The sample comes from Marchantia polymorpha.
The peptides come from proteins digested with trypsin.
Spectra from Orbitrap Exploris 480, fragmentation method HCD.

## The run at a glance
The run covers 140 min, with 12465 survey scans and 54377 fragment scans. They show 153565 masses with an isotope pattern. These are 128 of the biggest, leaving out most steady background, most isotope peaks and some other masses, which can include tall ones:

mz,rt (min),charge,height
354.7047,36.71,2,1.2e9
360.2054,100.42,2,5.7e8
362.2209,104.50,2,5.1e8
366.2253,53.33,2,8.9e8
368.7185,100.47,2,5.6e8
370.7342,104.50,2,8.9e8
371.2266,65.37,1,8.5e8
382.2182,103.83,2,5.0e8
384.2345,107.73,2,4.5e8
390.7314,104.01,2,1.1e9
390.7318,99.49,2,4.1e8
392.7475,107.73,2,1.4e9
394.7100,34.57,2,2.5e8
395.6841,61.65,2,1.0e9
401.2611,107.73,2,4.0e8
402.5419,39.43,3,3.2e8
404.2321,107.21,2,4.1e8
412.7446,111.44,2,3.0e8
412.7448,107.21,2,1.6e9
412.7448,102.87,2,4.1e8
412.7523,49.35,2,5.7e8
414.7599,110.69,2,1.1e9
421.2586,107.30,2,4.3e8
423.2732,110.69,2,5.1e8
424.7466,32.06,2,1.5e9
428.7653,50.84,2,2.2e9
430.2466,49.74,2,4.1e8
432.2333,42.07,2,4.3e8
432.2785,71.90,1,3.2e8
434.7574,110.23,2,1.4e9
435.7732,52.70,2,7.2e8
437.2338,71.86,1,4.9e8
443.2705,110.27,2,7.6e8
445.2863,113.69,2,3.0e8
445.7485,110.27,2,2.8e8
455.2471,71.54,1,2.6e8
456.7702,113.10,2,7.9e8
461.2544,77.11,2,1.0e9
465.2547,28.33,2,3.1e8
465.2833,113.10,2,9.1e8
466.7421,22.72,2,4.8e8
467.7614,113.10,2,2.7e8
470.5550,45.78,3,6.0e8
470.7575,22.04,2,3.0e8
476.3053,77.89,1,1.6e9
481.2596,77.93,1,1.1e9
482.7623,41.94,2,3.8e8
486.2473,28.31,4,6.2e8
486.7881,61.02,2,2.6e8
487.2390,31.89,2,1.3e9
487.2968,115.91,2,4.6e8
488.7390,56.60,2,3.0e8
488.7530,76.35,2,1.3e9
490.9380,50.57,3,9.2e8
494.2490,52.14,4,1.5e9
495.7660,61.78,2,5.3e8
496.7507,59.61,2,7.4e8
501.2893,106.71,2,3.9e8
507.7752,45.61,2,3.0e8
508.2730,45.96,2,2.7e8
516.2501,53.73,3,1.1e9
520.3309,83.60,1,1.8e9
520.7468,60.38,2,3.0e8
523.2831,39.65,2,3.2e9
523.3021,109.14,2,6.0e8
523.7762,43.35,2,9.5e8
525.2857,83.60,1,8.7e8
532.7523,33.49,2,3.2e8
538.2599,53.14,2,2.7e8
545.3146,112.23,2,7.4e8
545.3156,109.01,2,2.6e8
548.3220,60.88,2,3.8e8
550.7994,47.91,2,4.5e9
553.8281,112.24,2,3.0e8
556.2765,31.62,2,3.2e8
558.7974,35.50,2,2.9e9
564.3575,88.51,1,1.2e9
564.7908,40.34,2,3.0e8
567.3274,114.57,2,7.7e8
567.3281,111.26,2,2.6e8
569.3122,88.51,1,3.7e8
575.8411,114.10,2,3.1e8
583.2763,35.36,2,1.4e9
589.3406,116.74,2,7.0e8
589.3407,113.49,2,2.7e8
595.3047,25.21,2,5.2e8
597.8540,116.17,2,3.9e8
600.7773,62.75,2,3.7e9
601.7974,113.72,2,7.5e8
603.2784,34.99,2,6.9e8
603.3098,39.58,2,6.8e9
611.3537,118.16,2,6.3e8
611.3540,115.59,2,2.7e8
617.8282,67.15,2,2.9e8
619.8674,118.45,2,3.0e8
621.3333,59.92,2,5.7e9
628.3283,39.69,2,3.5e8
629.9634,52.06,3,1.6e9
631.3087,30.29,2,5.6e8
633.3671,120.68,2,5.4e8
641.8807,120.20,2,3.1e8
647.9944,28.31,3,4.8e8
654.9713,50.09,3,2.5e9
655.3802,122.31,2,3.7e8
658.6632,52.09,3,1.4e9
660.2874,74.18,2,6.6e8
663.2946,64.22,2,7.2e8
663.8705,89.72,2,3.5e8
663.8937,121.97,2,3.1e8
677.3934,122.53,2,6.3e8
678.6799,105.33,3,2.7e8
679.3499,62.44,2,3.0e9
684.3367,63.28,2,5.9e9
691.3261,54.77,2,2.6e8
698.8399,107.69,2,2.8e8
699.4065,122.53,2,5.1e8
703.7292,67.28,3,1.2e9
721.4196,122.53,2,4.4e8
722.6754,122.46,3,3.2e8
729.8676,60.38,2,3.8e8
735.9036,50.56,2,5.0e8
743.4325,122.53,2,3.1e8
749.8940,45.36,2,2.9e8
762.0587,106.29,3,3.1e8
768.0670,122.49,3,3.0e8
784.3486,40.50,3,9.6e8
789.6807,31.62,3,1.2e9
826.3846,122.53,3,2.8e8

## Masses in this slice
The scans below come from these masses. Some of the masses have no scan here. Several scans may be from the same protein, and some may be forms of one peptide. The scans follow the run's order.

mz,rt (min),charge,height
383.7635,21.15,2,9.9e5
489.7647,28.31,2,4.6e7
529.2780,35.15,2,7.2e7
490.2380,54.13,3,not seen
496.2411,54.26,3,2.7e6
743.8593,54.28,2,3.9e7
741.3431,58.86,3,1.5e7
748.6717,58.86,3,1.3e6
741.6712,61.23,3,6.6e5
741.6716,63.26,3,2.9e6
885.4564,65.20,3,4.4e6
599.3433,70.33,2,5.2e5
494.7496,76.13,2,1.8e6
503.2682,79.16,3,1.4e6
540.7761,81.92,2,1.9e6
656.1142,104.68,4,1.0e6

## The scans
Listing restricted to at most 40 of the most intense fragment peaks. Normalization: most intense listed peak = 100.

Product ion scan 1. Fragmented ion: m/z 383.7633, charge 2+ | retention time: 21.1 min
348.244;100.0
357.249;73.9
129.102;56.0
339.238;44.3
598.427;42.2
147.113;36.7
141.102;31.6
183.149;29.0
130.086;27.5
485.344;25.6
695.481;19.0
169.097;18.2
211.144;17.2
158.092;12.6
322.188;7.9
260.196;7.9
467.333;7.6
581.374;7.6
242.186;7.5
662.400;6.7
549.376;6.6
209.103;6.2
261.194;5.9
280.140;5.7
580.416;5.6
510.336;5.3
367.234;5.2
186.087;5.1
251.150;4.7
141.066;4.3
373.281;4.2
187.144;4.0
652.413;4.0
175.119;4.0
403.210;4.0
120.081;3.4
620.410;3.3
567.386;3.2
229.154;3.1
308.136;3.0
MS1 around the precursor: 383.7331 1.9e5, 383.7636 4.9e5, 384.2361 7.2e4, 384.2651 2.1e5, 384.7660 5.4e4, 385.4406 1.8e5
Top candidate: APLKPLK
Reliability: confident, 99%
From: Uncharacterized protein (AXG93_163s1270, A0A176VCA7)
Assigned peaks: 147.113 y1, 260.196 y2, 357.249 y3, 485.344 y4, 598.427 y5, 695.481 y6, 348.244 y6++, 169.097 b2, 620.410 b6, 129.102 y1-H2O, 130.086 y1-NH3, 242.186 y2-H2O, 339.238 y3-H2O, 467.333 y4-H2O, 141.102 a2, 183.149 int. PL-CO, 211.144 int. PL, 549.376 int. PLKPL
Likely co-fragmented peptide: NAAHLLK, charge 2, m/z 383.73; its peaks: 186.087 b2, 373.281 y3, 510.336 y4, 581.374 y5, 652.413 y6

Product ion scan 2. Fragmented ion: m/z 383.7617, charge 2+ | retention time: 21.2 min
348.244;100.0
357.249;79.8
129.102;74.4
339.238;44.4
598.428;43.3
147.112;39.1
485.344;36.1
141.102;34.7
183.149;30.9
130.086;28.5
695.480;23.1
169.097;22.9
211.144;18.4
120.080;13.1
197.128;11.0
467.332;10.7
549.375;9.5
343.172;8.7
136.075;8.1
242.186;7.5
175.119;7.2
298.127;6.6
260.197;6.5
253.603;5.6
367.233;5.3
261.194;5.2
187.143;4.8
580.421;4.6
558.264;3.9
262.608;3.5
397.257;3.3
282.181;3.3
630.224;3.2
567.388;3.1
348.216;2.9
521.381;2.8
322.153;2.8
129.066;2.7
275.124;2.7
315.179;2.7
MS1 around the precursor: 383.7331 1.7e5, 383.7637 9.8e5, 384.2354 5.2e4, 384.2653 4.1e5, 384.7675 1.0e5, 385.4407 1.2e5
The same precursor as scan 1 and at about the same time. The peaks in common include scan 1's b2, y1, y2, y3, y4, y5, y6 and y6++.
Top candidate: APLKPLK
Reliability: confident, 99%
From: Uncharacterized protein (AXG93_163s1270, A0A176VCA7)
Assigned peaks: 147.112 y1, 260.197 y2, 357.249 y3, 485.344 y4, 598.428 y5, 695.480 y6, 348.244 y6++, 169.097 b2, 282.181 b3, 129.102 y1-H2O, 130.086 y1-NH3, 242.186 y2-H2O, 339.238 y3-H2O, 467.332 y4-H2O, 197.128 b4-NH3++, 141.102 a2, 183.149 int. PL-CO, 211.144 int. PL, 549.375 int. PLKPL

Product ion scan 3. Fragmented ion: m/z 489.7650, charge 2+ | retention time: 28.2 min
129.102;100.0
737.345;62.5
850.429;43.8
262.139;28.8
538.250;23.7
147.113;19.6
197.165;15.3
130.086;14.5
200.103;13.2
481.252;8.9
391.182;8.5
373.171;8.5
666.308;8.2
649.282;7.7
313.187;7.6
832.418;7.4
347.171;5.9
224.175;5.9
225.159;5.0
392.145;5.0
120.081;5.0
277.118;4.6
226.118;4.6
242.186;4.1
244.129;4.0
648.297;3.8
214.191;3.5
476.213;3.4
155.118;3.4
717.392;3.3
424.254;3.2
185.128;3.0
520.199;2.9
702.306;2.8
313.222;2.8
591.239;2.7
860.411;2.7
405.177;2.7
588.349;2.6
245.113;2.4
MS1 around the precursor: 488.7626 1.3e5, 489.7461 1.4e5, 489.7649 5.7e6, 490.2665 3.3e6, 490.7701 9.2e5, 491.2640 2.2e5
Top candidate: KLAQFEDK
Reliability: confident, 99%
From: Uncharacterized protein (AXG93_163s1270, A0A176VCA7)
Assigned peaks: 147.113 y1, 262.139 y2, 391.182 y3, 538.250 y4, 666.308 y5, 737.345 y6, 850.429 y7, 242.186 b2, 313.222 b3, 588.349 b5, 717.392 b6, 832.418 b7, 129.102 y1-H2O, 130.086 y1-NH3, 244.129 y2-H2O, 245.113 y2-NH3, 373.171 y3-H2O, 648.297 y5-H2O, 649.282 y5-NH3, 224.175 b2-H2O, 225.159 b2-NH3, 424.254 b4-NH3, 214.191 a2, 481.252 parent-NH3++, 185.128 int. LA, 200.103 int. AQ, 277.118 int. FE, 313.187 int. LAQ, 347.171 int. AQF, 392.145 int. FED, 405.177 int. QFE, 476.213 int. AQFE, 520.199 int. QFED, 120.081 immonium F

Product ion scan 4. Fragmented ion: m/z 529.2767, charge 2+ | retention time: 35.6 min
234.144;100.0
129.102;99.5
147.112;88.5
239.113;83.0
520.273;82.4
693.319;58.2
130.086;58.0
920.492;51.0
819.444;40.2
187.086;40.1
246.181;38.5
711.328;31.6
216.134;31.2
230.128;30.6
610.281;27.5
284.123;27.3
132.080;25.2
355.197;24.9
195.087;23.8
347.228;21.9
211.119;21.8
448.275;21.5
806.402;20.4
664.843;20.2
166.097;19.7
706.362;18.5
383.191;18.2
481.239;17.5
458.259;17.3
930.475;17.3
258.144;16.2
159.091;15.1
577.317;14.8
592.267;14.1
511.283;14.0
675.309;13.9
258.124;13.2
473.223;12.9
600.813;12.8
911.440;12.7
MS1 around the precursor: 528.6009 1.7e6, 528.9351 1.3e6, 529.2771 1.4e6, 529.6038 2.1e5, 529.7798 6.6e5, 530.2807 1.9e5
Top candidate: HTLEETLSK
Reliability: confident, 99%
From: Uncharacterized protein (AXG93_163s1270, A0A176VCA7)
Assigned peaks: 147.112 y1, 234.144 y2, 347.228 y3, 448.275 y4, 577.317 y5, 706.362 y6, 819.444 y7, 920.492 y8, 239.113 b2, 481.239 b4, 610.281 b5, 711.328 b6, 911.440 b8, 129.102 y1-H2O, 130.086 y1-NH3, 216.134 y2-H2O, 592.267 b5-H2O, 693.319 b6-H2O, 806.402 b7-H2O, 211.119 a2, 520.273 parent-H2O++, 473.223 int. TLEE

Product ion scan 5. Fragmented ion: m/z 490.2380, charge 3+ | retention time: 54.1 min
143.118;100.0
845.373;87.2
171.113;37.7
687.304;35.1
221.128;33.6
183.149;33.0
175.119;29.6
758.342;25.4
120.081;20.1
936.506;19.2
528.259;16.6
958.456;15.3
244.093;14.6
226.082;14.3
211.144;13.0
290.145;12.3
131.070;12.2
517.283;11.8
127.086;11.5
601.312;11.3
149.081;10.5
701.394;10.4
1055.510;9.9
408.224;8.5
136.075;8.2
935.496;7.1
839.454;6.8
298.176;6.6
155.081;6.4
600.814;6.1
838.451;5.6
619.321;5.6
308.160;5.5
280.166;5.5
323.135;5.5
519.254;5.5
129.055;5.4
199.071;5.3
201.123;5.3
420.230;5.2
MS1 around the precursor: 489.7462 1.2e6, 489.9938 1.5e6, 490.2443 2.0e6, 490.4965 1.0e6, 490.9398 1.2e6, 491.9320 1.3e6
Top candidate: AVENPLSANT(-18.01)AEDR
Reliability: tentative, 55%
Competing matches: AVENPLSANTAE(-18.01)DR [doubtful, 30%]
From: Uncharacterized protein (AXG93_163s1270, A0A176VCA7)
Assigned peaks, assuming the first: 175.119 y1, 290.145 y2, 687.304 y6, 758.342 y7, 845.373 y8, 958.456 y9, 1055.510 y10, 528.259 y10++, 171.113 b2, 519.254 y10-H2O++, 143.118 a2, 127.086 int. T(-18.01)A-CO, 155.081 int. T(-18.01)A, 183.149 int. PL-CO, 201.123 int. LS, 211.144 int. PL, 226.082 int. EN-H2O, 244.093 int. EN, 280.166 int. PLS-H2O, 298.176 int. PLS

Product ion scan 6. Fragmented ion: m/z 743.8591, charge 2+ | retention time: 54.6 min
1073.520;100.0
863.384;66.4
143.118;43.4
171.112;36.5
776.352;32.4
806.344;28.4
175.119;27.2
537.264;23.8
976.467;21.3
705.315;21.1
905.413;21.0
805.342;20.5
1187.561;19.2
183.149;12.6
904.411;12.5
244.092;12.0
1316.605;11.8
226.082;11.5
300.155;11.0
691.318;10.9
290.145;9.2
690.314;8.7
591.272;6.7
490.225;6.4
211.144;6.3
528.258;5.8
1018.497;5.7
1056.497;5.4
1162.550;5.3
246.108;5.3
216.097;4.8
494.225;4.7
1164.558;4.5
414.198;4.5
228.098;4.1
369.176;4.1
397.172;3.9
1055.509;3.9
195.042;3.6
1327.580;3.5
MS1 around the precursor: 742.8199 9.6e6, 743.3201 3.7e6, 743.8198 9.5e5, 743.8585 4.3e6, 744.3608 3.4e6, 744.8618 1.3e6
Top candidate: AVENPLSANTAEDR
Reliability: confident, 99%
From: Uncharacterized protein (AXG93_163s1270, A0A176VCA7)
Assigned peaks: 175.119 y1, 290.145 y2, 490.225 y4, 591.272 y5, 705.315 y6, 776.352 y7, 863.384 y8, 976.467 y9, 1073.520 y10, 537.264 y10++, 1187.561 y11, 1316.605 y12, 171.112 b2, 300.155 b3, 414.198 b4, 1055.509 y10-H2O, 1056.497 y10-NH3, 528.258 y10-H2O++, 397.172 b4-NH3, 494.225 b5-NH3, 143.118 a2, 183.149 int. PL-CO, 211.144 int. PL, 216.097 int. NT, 226.082 int. EN-H2O, 244.092 int. EN

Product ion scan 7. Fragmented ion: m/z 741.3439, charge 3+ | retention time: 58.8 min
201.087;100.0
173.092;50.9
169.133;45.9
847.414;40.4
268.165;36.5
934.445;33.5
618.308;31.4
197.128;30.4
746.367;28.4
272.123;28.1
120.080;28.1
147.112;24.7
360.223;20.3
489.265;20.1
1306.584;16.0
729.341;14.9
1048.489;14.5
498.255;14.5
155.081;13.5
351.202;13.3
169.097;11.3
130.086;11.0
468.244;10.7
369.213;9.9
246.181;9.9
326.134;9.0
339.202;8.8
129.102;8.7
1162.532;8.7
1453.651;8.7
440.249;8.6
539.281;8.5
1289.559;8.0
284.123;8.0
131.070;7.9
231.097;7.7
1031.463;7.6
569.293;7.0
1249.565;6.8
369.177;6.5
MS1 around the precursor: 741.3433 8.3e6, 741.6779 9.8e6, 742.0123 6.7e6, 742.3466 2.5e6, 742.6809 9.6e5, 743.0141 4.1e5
Top candidate: AEAPVATEFGSNNSTQEENVK
Reliability: confident, 99%
From: Uncharacterized protein (AXG93_163s1270, A0A176VCA7)
Assigned peaks: 147.112 y1, 246.181 y2, 360.223 y3, 489.265 y4, 618.308 y5, 746.367 y6, 847.414 y7, 934.445 y8, 1048.489 y9, 1162.532 y10, 1249.565 y11, 1306.584 y12, 1453.651 y13, 201.087 b2, 272.123 b3, 369.177 b4, 468.244 b5, 539.281 b6, 129.102 y1-H2O, 130.086 y1-NH3, 729.341 y6-NH3, 1031.463 y9-NH3, 1289.559 y12-NH3, 173.092 a2, 440.249 a5, 169.097 int. AP, 169.133 int. PV-CO, 197.128 int. PV, 231.097 int. TE, 268.165 int. APV, 339.202 int. APVA, 369.213 int. PVAT, 498.255 int. PVATE, 120.080 immonium F

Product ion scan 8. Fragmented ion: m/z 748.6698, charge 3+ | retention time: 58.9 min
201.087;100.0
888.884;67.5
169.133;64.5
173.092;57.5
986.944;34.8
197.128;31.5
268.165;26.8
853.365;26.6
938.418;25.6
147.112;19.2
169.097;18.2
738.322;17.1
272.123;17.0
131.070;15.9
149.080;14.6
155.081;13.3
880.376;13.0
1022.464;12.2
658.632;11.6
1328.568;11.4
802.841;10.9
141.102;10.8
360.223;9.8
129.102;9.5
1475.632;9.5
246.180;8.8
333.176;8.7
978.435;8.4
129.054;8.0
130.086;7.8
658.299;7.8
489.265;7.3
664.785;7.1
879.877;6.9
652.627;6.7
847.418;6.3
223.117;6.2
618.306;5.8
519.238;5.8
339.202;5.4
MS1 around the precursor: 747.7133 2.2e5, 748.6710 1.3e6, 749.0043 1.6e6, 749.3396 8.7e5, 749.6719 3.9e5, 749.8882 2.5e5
Top candidate: unknown

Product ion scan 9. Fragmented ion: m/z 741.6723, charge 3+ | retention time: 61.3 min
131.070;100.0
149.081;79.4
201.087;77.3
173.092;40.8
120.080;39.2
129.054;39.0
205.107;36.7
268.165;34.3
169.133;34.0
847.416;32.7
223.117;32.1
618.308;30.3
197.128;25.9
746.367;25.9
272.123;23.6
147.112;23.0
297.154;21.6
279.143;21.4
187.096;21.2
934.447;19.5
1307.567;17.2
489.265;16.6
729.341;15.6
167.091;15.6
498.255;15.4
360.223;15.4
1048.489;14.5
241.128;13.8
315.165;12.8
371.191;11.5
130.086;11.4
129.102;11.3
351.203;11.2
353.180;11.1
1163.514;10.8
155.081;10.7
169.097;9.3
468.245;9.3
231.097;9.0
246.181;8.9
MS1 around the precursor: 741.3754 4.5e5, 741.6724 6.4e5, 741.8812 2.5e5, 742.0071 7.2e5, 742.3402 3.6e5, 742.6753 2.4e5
Compared with scan 7, this peptide measures about 0.99 Da heavier. Shared peaks include that scan's y2, y3, y4, y5, y6, y7, y8 and y9. Shifted by that mass: scan 7's y10 to 1163.514, y12 to 1307.567.
Top candidate: AEAPVATEFGSN(+0.98)NSTQEENVK
Reliability: fairly confident, 95%
From: Uncharacterized protein (AXG93_163s1270, A0A176VCA7)
Assigned peaks: 147.112 y1, 246.181 y2, 360.223 y3, 489.265 y4, 618.308 y5, 746.367 y6, 847.416 y7, 934.447 y8, 1048.489 y9, 1163.514 y10, 1307.567 y12, 201.087 b2, 272.123 b3, 468.245 b5, 129.102 y1-H2O, 130.086 y1-NH3, 729.341 y6-NH3, 173.092 a2, 169.097 int. AP, 169.133 int. PV-CO, 197.128 int. PV, 231.097 int. TE, 268.165 int. APV, 498.255 int. PVATE, 120.080 immonium F

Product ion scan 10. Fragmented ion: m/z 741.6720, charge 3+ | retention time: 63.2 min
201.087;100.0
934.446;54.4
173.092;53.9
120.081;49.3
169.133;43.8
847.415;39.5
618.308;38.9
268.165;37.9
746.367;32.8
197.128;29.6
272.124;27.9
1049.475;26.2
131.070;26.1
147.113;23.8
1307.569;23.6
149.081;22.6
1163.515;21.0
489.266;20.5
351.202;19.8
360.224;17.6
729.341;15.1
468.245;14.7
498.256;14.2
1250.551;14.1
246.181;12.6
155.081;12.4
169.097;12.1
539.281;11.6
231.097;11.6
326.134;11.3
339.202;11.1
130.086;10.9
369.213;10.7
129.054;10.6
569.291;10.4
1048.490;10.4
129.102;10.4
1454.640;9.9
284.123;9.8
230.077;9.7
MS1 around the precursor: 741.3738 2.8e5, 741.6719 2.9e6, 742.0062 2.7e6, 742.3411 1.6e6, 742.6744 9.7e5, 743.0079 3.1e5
Same precursor as scan 9, but 2 min later. A modification may sit on another residue here, which would move the fragments between the two sites. Recurring here: scan 9's y3, y4, y5, y6, y7, y8, y10 and y12.
Top candidate: AEAPVATEFGSNN(+0.98)STQEENVK
Reliability: tentative, 60%
Competing matches: AEAPVATEFGSN(+0.98)NSTQEENVK [doubtful, 35%]
From: Uncharacterized protein (AXG93_163s1270, A0A176VCA7)
Assigned peaks, assuming the first: 147.113 y1, 246.181 y2, 360.224 y3, 489.266 y4, 618.308 y5, 746.367 y6, 847.415 y7, 934.446 y8, 1049.475 y9, 1163.515 y10, 1250.551 y11, 1307.569 y12, 1454.640 y13, 201.087 b2, 272.124 b3, 468.245 b5, 539.281 b6, 129.102 y1-H2O, 130.086 y1-NH3, 729.341 y6-NH3, 173.092 a2, 169.097 int. AP, 169.133 int. PV-CO, 197.128 int. PV, 230.077 int. NN(+0.98), 231.097 int. TE, 268.165 int. APV, 339.202 int. APVA, 369.213 int. PVAT, 498.256 int. PVATE, 120.081 immonium F

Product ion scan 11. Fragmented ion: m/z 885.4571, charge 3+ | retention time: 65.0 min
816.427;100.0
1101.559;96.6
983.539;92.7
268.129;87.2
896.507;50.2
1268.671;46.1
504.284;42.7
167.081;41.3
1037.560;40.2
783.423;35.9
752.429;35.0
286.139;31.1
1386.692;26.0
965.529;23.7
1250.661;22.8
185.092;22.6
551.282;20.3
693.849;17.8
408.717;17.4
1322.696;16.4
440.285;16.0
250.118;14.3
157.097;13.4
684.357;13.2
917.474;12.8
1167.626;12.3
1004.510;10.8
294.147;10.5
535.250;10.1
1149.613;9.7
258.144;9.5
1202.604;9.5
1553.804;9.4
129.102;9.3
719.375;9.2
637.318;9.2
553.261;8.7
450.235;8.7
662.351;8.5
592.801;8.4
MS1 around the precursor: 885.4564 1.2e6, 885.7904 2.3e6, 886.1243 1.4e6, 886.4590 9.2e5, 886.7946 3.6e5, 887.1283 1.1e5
Top candidate: KPVEETVLSPSTPSTPSTPGGTPLM(+15.99)K
Reliability: confident, 99%
From: Uncharacterized protein (AXG93_163s1270, A0A176VCA7)
Assigned peaks: 294.147 y2, 504.284 y4, 662.351 y6, 719.375 y7, 816.427 y8, 408.717 y8++, 917.474 y9, 1004.510 y10, 1101.559 y11, 551.282 y11++, 1202.604 y12, 1386.692 y14, 693.849 y14++, 684.357 b6, 783.423 b7, 896.507 b8, 983.539 b9, 1167.626 b11, 1268.671 b12, 1553.804 b15, 129.102 y1-H2O, 440.285 y4-CH4SO, 752.429 y8-CH4SO, 450.235 y9-H2O++, 1037.560 y11-CH4SO, 592.801 y12-H2O++, 1322.696 y14-CH4SO, 965.529 b9-H2O, 1149.613 b11-H2O, 1250.661 b12-H2O, 157.097 int. SP-CO, 167.081 int. SP-H2O, 185.092 int. SP, 268.129 int. PST-H2O, 286.139 int. PST

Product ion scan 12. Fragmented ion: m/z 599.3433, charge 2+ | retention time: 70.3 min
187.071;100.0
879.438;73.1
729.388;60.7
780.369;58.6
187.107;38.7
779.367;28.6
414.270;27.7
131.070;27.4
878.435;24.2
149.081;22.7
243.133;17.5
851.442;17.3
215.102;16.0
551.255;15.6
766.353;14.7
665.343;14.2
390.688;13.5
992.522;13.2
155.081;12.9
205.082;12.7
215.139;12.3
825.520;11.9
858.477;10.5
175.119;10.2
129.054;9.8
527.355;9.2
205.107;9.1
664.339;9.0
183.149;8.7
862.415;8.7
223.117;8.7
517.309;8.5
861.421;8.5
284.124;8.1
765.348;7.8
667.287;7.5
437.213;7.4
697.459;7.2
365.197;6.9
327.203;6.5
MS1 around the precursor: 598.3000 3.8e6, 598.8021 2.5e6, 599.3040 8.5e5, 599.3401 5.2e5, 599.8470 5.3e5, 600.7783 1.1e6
Top candidate: DVSAGAAVLPAVK
Reliability: fairly confident, 85%
From: Uncharacterized protein (AXG93_163s1270, A0A176VCA7)
Assigned peaks: 414.270 y4, 527.355 y5, 697.459 y7, 825.520 y9, 215.102 b2, 284.124 b3-H2O, 187.107 a2

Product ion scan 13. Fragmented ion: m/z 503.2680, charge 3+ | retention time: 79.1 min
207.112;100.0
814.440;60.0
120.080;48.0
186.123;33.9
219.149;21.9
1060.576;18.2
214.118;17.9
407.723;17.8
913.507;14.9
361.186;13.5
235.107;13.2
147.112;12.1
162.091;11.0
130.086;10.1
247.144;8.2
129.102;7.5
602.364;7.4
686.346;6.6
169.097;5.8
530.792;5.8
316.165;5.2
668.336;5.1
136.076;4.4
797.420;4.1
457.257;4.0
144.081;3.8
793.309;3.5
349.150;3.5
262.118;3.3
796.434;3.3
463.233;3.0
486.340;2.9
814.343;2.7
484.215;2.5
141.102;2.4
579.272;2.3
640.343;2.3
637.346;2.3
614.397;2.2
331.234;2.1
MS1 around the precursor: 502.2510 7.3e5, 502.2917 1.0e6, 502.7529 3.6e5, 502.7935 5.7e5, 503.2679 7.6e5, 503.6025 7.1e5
Top candidate: SFNVFVPDRDALK
Reliability: confident, 99%
From: Uncharacterized protein (AXG93_163s1270, A0A176VCA7)
Assigned peaks: 147.112 y1, 331.234 y3, 602.364 y5, 814.440 y7, 407.723 y7++, 913.507 y8, 457.257 y8++, 1060.576 y9, 530.792 y9++, 637.346 y11++, 235.107 b2, 349.150 b3, 129.102 y1-H2O, 130.086 y1-NH3, 796.434 y7-H2O, 797.420 y7-NH3, 207.112 a2, 186.123 int. NV-CO, 214.118 int. NV, 219.149 int. VF-CO, 247.144 int. VF, 262.118 int. FN, 361.186 int. FNV, 484.215 int. PDRD, 668.336 int. PDRDAL, 120.080 immonium F

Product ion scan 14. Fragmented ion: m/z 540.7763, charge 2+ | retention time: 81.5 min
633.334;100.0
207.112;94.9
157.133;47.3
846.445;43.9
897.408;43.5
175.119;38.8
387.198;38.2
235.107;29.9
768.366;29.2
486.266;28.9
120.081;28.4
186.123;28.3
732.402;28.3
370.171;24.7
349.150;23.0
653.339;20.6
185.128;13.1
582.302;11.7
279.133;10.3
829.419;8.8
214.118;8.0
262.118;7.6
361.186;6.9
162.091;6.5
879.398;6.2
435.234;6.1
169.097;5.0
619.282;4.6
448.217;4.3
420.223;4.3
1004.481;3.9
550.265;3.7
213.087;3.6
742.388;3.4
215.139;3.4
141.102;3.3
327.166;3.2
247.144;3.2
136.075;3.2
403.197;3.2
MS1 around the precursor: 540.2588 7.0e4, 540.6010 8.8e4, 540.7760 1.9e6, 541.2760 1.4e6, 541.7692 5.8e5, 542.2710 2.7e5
Against scan 13, this peptide measures about 427.24 Da lighter. Recurring here: scan 13's b2 and b3. Shifted by that mass: scan 13's y5 to 175.119 (y1 here), y7 to 387.198 (y3 here), y8 to 486.266 (y4 here), y9 to 633.334 (y5 here).
Top candidate: SFNVFVPDR
Reliability: confident, 99%
From: Uncharacterized protein (AXG93_163s1270, A0A176VCA7)
Assigned peaks: 175.119 y1, 387.198 y3, 486.266 y4, 633.334 y5, 732.402 y6, 846.445 y7, 235.107 b2, 349.150 b3, 448.217 b4, 370.171 y3-NH3, 829.419 y7-NH3, 207.112 a2, 420.223 a4, 186.123 int. NV-CO, 213.087 int. PD, 214.118 int. NV, 247.144 int. VF, 262.118 int. FN, 361.186 int. FNV, 120.081 immonium F

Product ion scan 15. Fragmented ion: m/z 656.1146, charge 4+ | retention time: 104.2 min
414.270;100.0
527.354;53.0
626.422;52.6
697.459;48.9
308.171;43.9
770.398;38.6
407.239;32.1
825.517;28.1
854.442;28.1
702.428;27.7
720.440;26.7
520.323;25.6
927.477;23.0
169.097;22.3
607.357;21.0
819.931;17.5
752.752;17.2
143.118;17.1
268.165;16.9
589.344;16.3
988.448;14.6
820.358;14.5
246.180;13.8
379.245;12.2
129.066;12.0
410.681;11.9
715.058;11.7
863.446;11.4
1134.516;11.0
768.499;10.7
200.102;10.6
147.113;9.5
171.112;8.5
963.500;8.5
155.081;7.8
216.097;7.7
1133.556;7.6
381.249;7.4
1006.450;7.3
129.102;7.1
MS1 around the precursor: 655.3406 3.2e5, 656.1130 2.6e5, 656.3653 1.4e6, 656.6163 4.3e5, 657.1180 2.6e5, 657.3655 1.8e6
Against scan 12, the neutral mass is about 1423.76 Da heavier. Shared peaks include that scan's y4, y5, y7 and y9.
Top candidate: LGHVLSLPGDLHGQDVSAGAAVLPAVK
Reliability: confident, 99%
From: Uncharacterized protein (AXG93_163s1270, A0A176VCA7)
Assigned peaks: 147.113 y1, 246.180 y2, 414.270 y4, 527.354 y5, 626.422 y6, 697.459 y7, 768.499 y8, 825.517 y9, 171.112 b2, 308.171 b3, 407.239 b4, 520.323 b5, 607.357 b6, 720.440 b7, 770.398 b15++, 819.931 b16++, 863.446 b17++, 927.477 b19++, 129.102 y1-H2O, 589.344 b6-H2O, 702.428 b7-H2O, 854.442 b17-H2O++, 143.118 a2, 379.245 a4, 129.066 int. AG, 155.081 int. PG, 169.097 int. PA, 200.102 int. AGA, 216.097 int. SAG, 268.165 int. LPG, 381.249 int. AVLP

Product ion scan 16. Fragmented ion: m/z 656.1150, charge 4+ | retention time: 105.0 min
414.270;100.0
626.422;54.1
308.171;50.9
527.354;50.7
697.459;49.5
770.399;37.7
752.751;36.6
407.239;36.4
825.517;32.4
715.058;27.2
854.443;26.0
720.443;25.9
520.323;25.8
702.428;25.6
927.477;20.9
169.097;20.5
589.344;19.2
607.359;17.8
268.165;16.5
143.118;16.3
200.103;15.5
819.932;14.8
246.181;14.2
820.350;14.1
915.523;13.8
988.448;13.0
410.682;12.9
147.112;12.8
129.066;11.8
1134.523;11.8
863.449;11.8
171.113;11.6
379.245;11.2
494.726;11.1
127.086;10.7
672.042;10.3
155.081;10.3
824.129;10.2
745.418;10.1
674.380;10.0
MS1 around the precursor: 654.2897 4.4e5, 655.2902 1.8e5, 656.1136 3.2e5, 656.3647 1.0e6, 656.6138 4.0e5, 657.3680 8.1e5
Same precursor as scan 15. The peaks in common include that scan's b19++, y1, y2, y4, y5, y6, y7 and y9.
Top candidate: LGHVLSLPGDLHGQDVSAGAAVLPAVK
Reliability: confident, 99%
From: Uncharacterized protein (AXG93_163s1270, A0A176VCA7)
Assigned peaks: 147.112 y1, 246.181 y2, 414.270 y4, 527.354 y5, 626.422 y6, 697.459 y7, 825.517 y9, 171.113 b2, 308.171 b3, 407.239 b4, 520.323 b5, 607.359 b6, 720.443 b7, 770.399 b15++, 819.932 b16++, 863.449 b17++, 927.477 b19++, 589.344 b6-H2O, 702.428 b7-H2O, 854.443 b17-H2O++, 143.118 a2, 379.245 a4, 127.086 int. PG-CO, 129.066 int. AG, 155.081 int. PG, 169.097 int. PA, 200.103 int. AGA, 268.165 int. LPG

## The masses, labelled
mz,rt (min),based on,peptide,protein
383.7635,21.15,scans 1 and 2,APLKPLK,Uncharacterized protein (A0A176VCA7)
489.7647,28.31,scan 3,KLAQFEDK,Uncharacterized protein (A0A176VCA7)
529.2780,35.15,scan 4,HTLEETLSK,Uncharacterized protein (A0A176VCA7)
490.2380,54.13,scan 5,AVENPLSANT(-18.01)AEDR (site uncertain),Uncharacterized protein (A0A176VCA7)
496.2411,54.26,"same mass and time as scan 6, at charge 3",AVENPLSANTAEDR,Uncharacterized protein (A0A176VCA7)
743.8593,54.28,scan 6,AVENPLSANTAEDR,Uncharacterized protein (A0A176VCA7)
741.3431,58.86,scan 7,AEAPVATEFGSNNSTQEENVK,Uncharacterized protein (A0A176VCA7)
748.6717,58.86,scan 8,unassigned,-
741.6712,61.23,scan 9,AEAPVATEFGSN(+0.98)NSTQEENVK,Uncharacterized protein (A0A176VCA7)
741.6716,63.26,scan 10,AEAPVATEFGSNN(+0.98)STQEENVK (site uncertain),Uncharacterized protein (A0A176VCA7)
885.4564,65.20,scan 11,KPVEETVLSPSTPSTPSTPGGTPLM(+15.99)K,Uncharacterized protein (A0A176VCA7)
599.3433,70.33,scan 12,DVSAGAAVLPAVK,Uncharacterized protein (A0A176VCA7)
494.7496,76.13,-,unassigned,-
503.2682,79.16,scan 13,SFNVFVPDRDALK,Uncharacterized protein (A0A176VCA7)
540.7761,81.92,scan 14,SFNVFVPDR,Uncharacterized protein (A0A176VCA7)
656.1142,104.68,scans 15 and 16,LGHVLSLPGDLHGQDVSAGAAVLPAVK,Uncharacterized protein (A0A176VCA7)

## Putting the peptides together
- Scans 1, 2, 3, 4, 5, 6, 7, 9, 10, 11, 12, 13, 14, 15 and 16: 10 peptides of Uncharacterized protein (AXG93_163s1270, A0A176VCA7). These scans cover residues 1072-1110, 1118-1125, 1154-1162, 1176-1230 and 1264-1277 of its 1384 residues.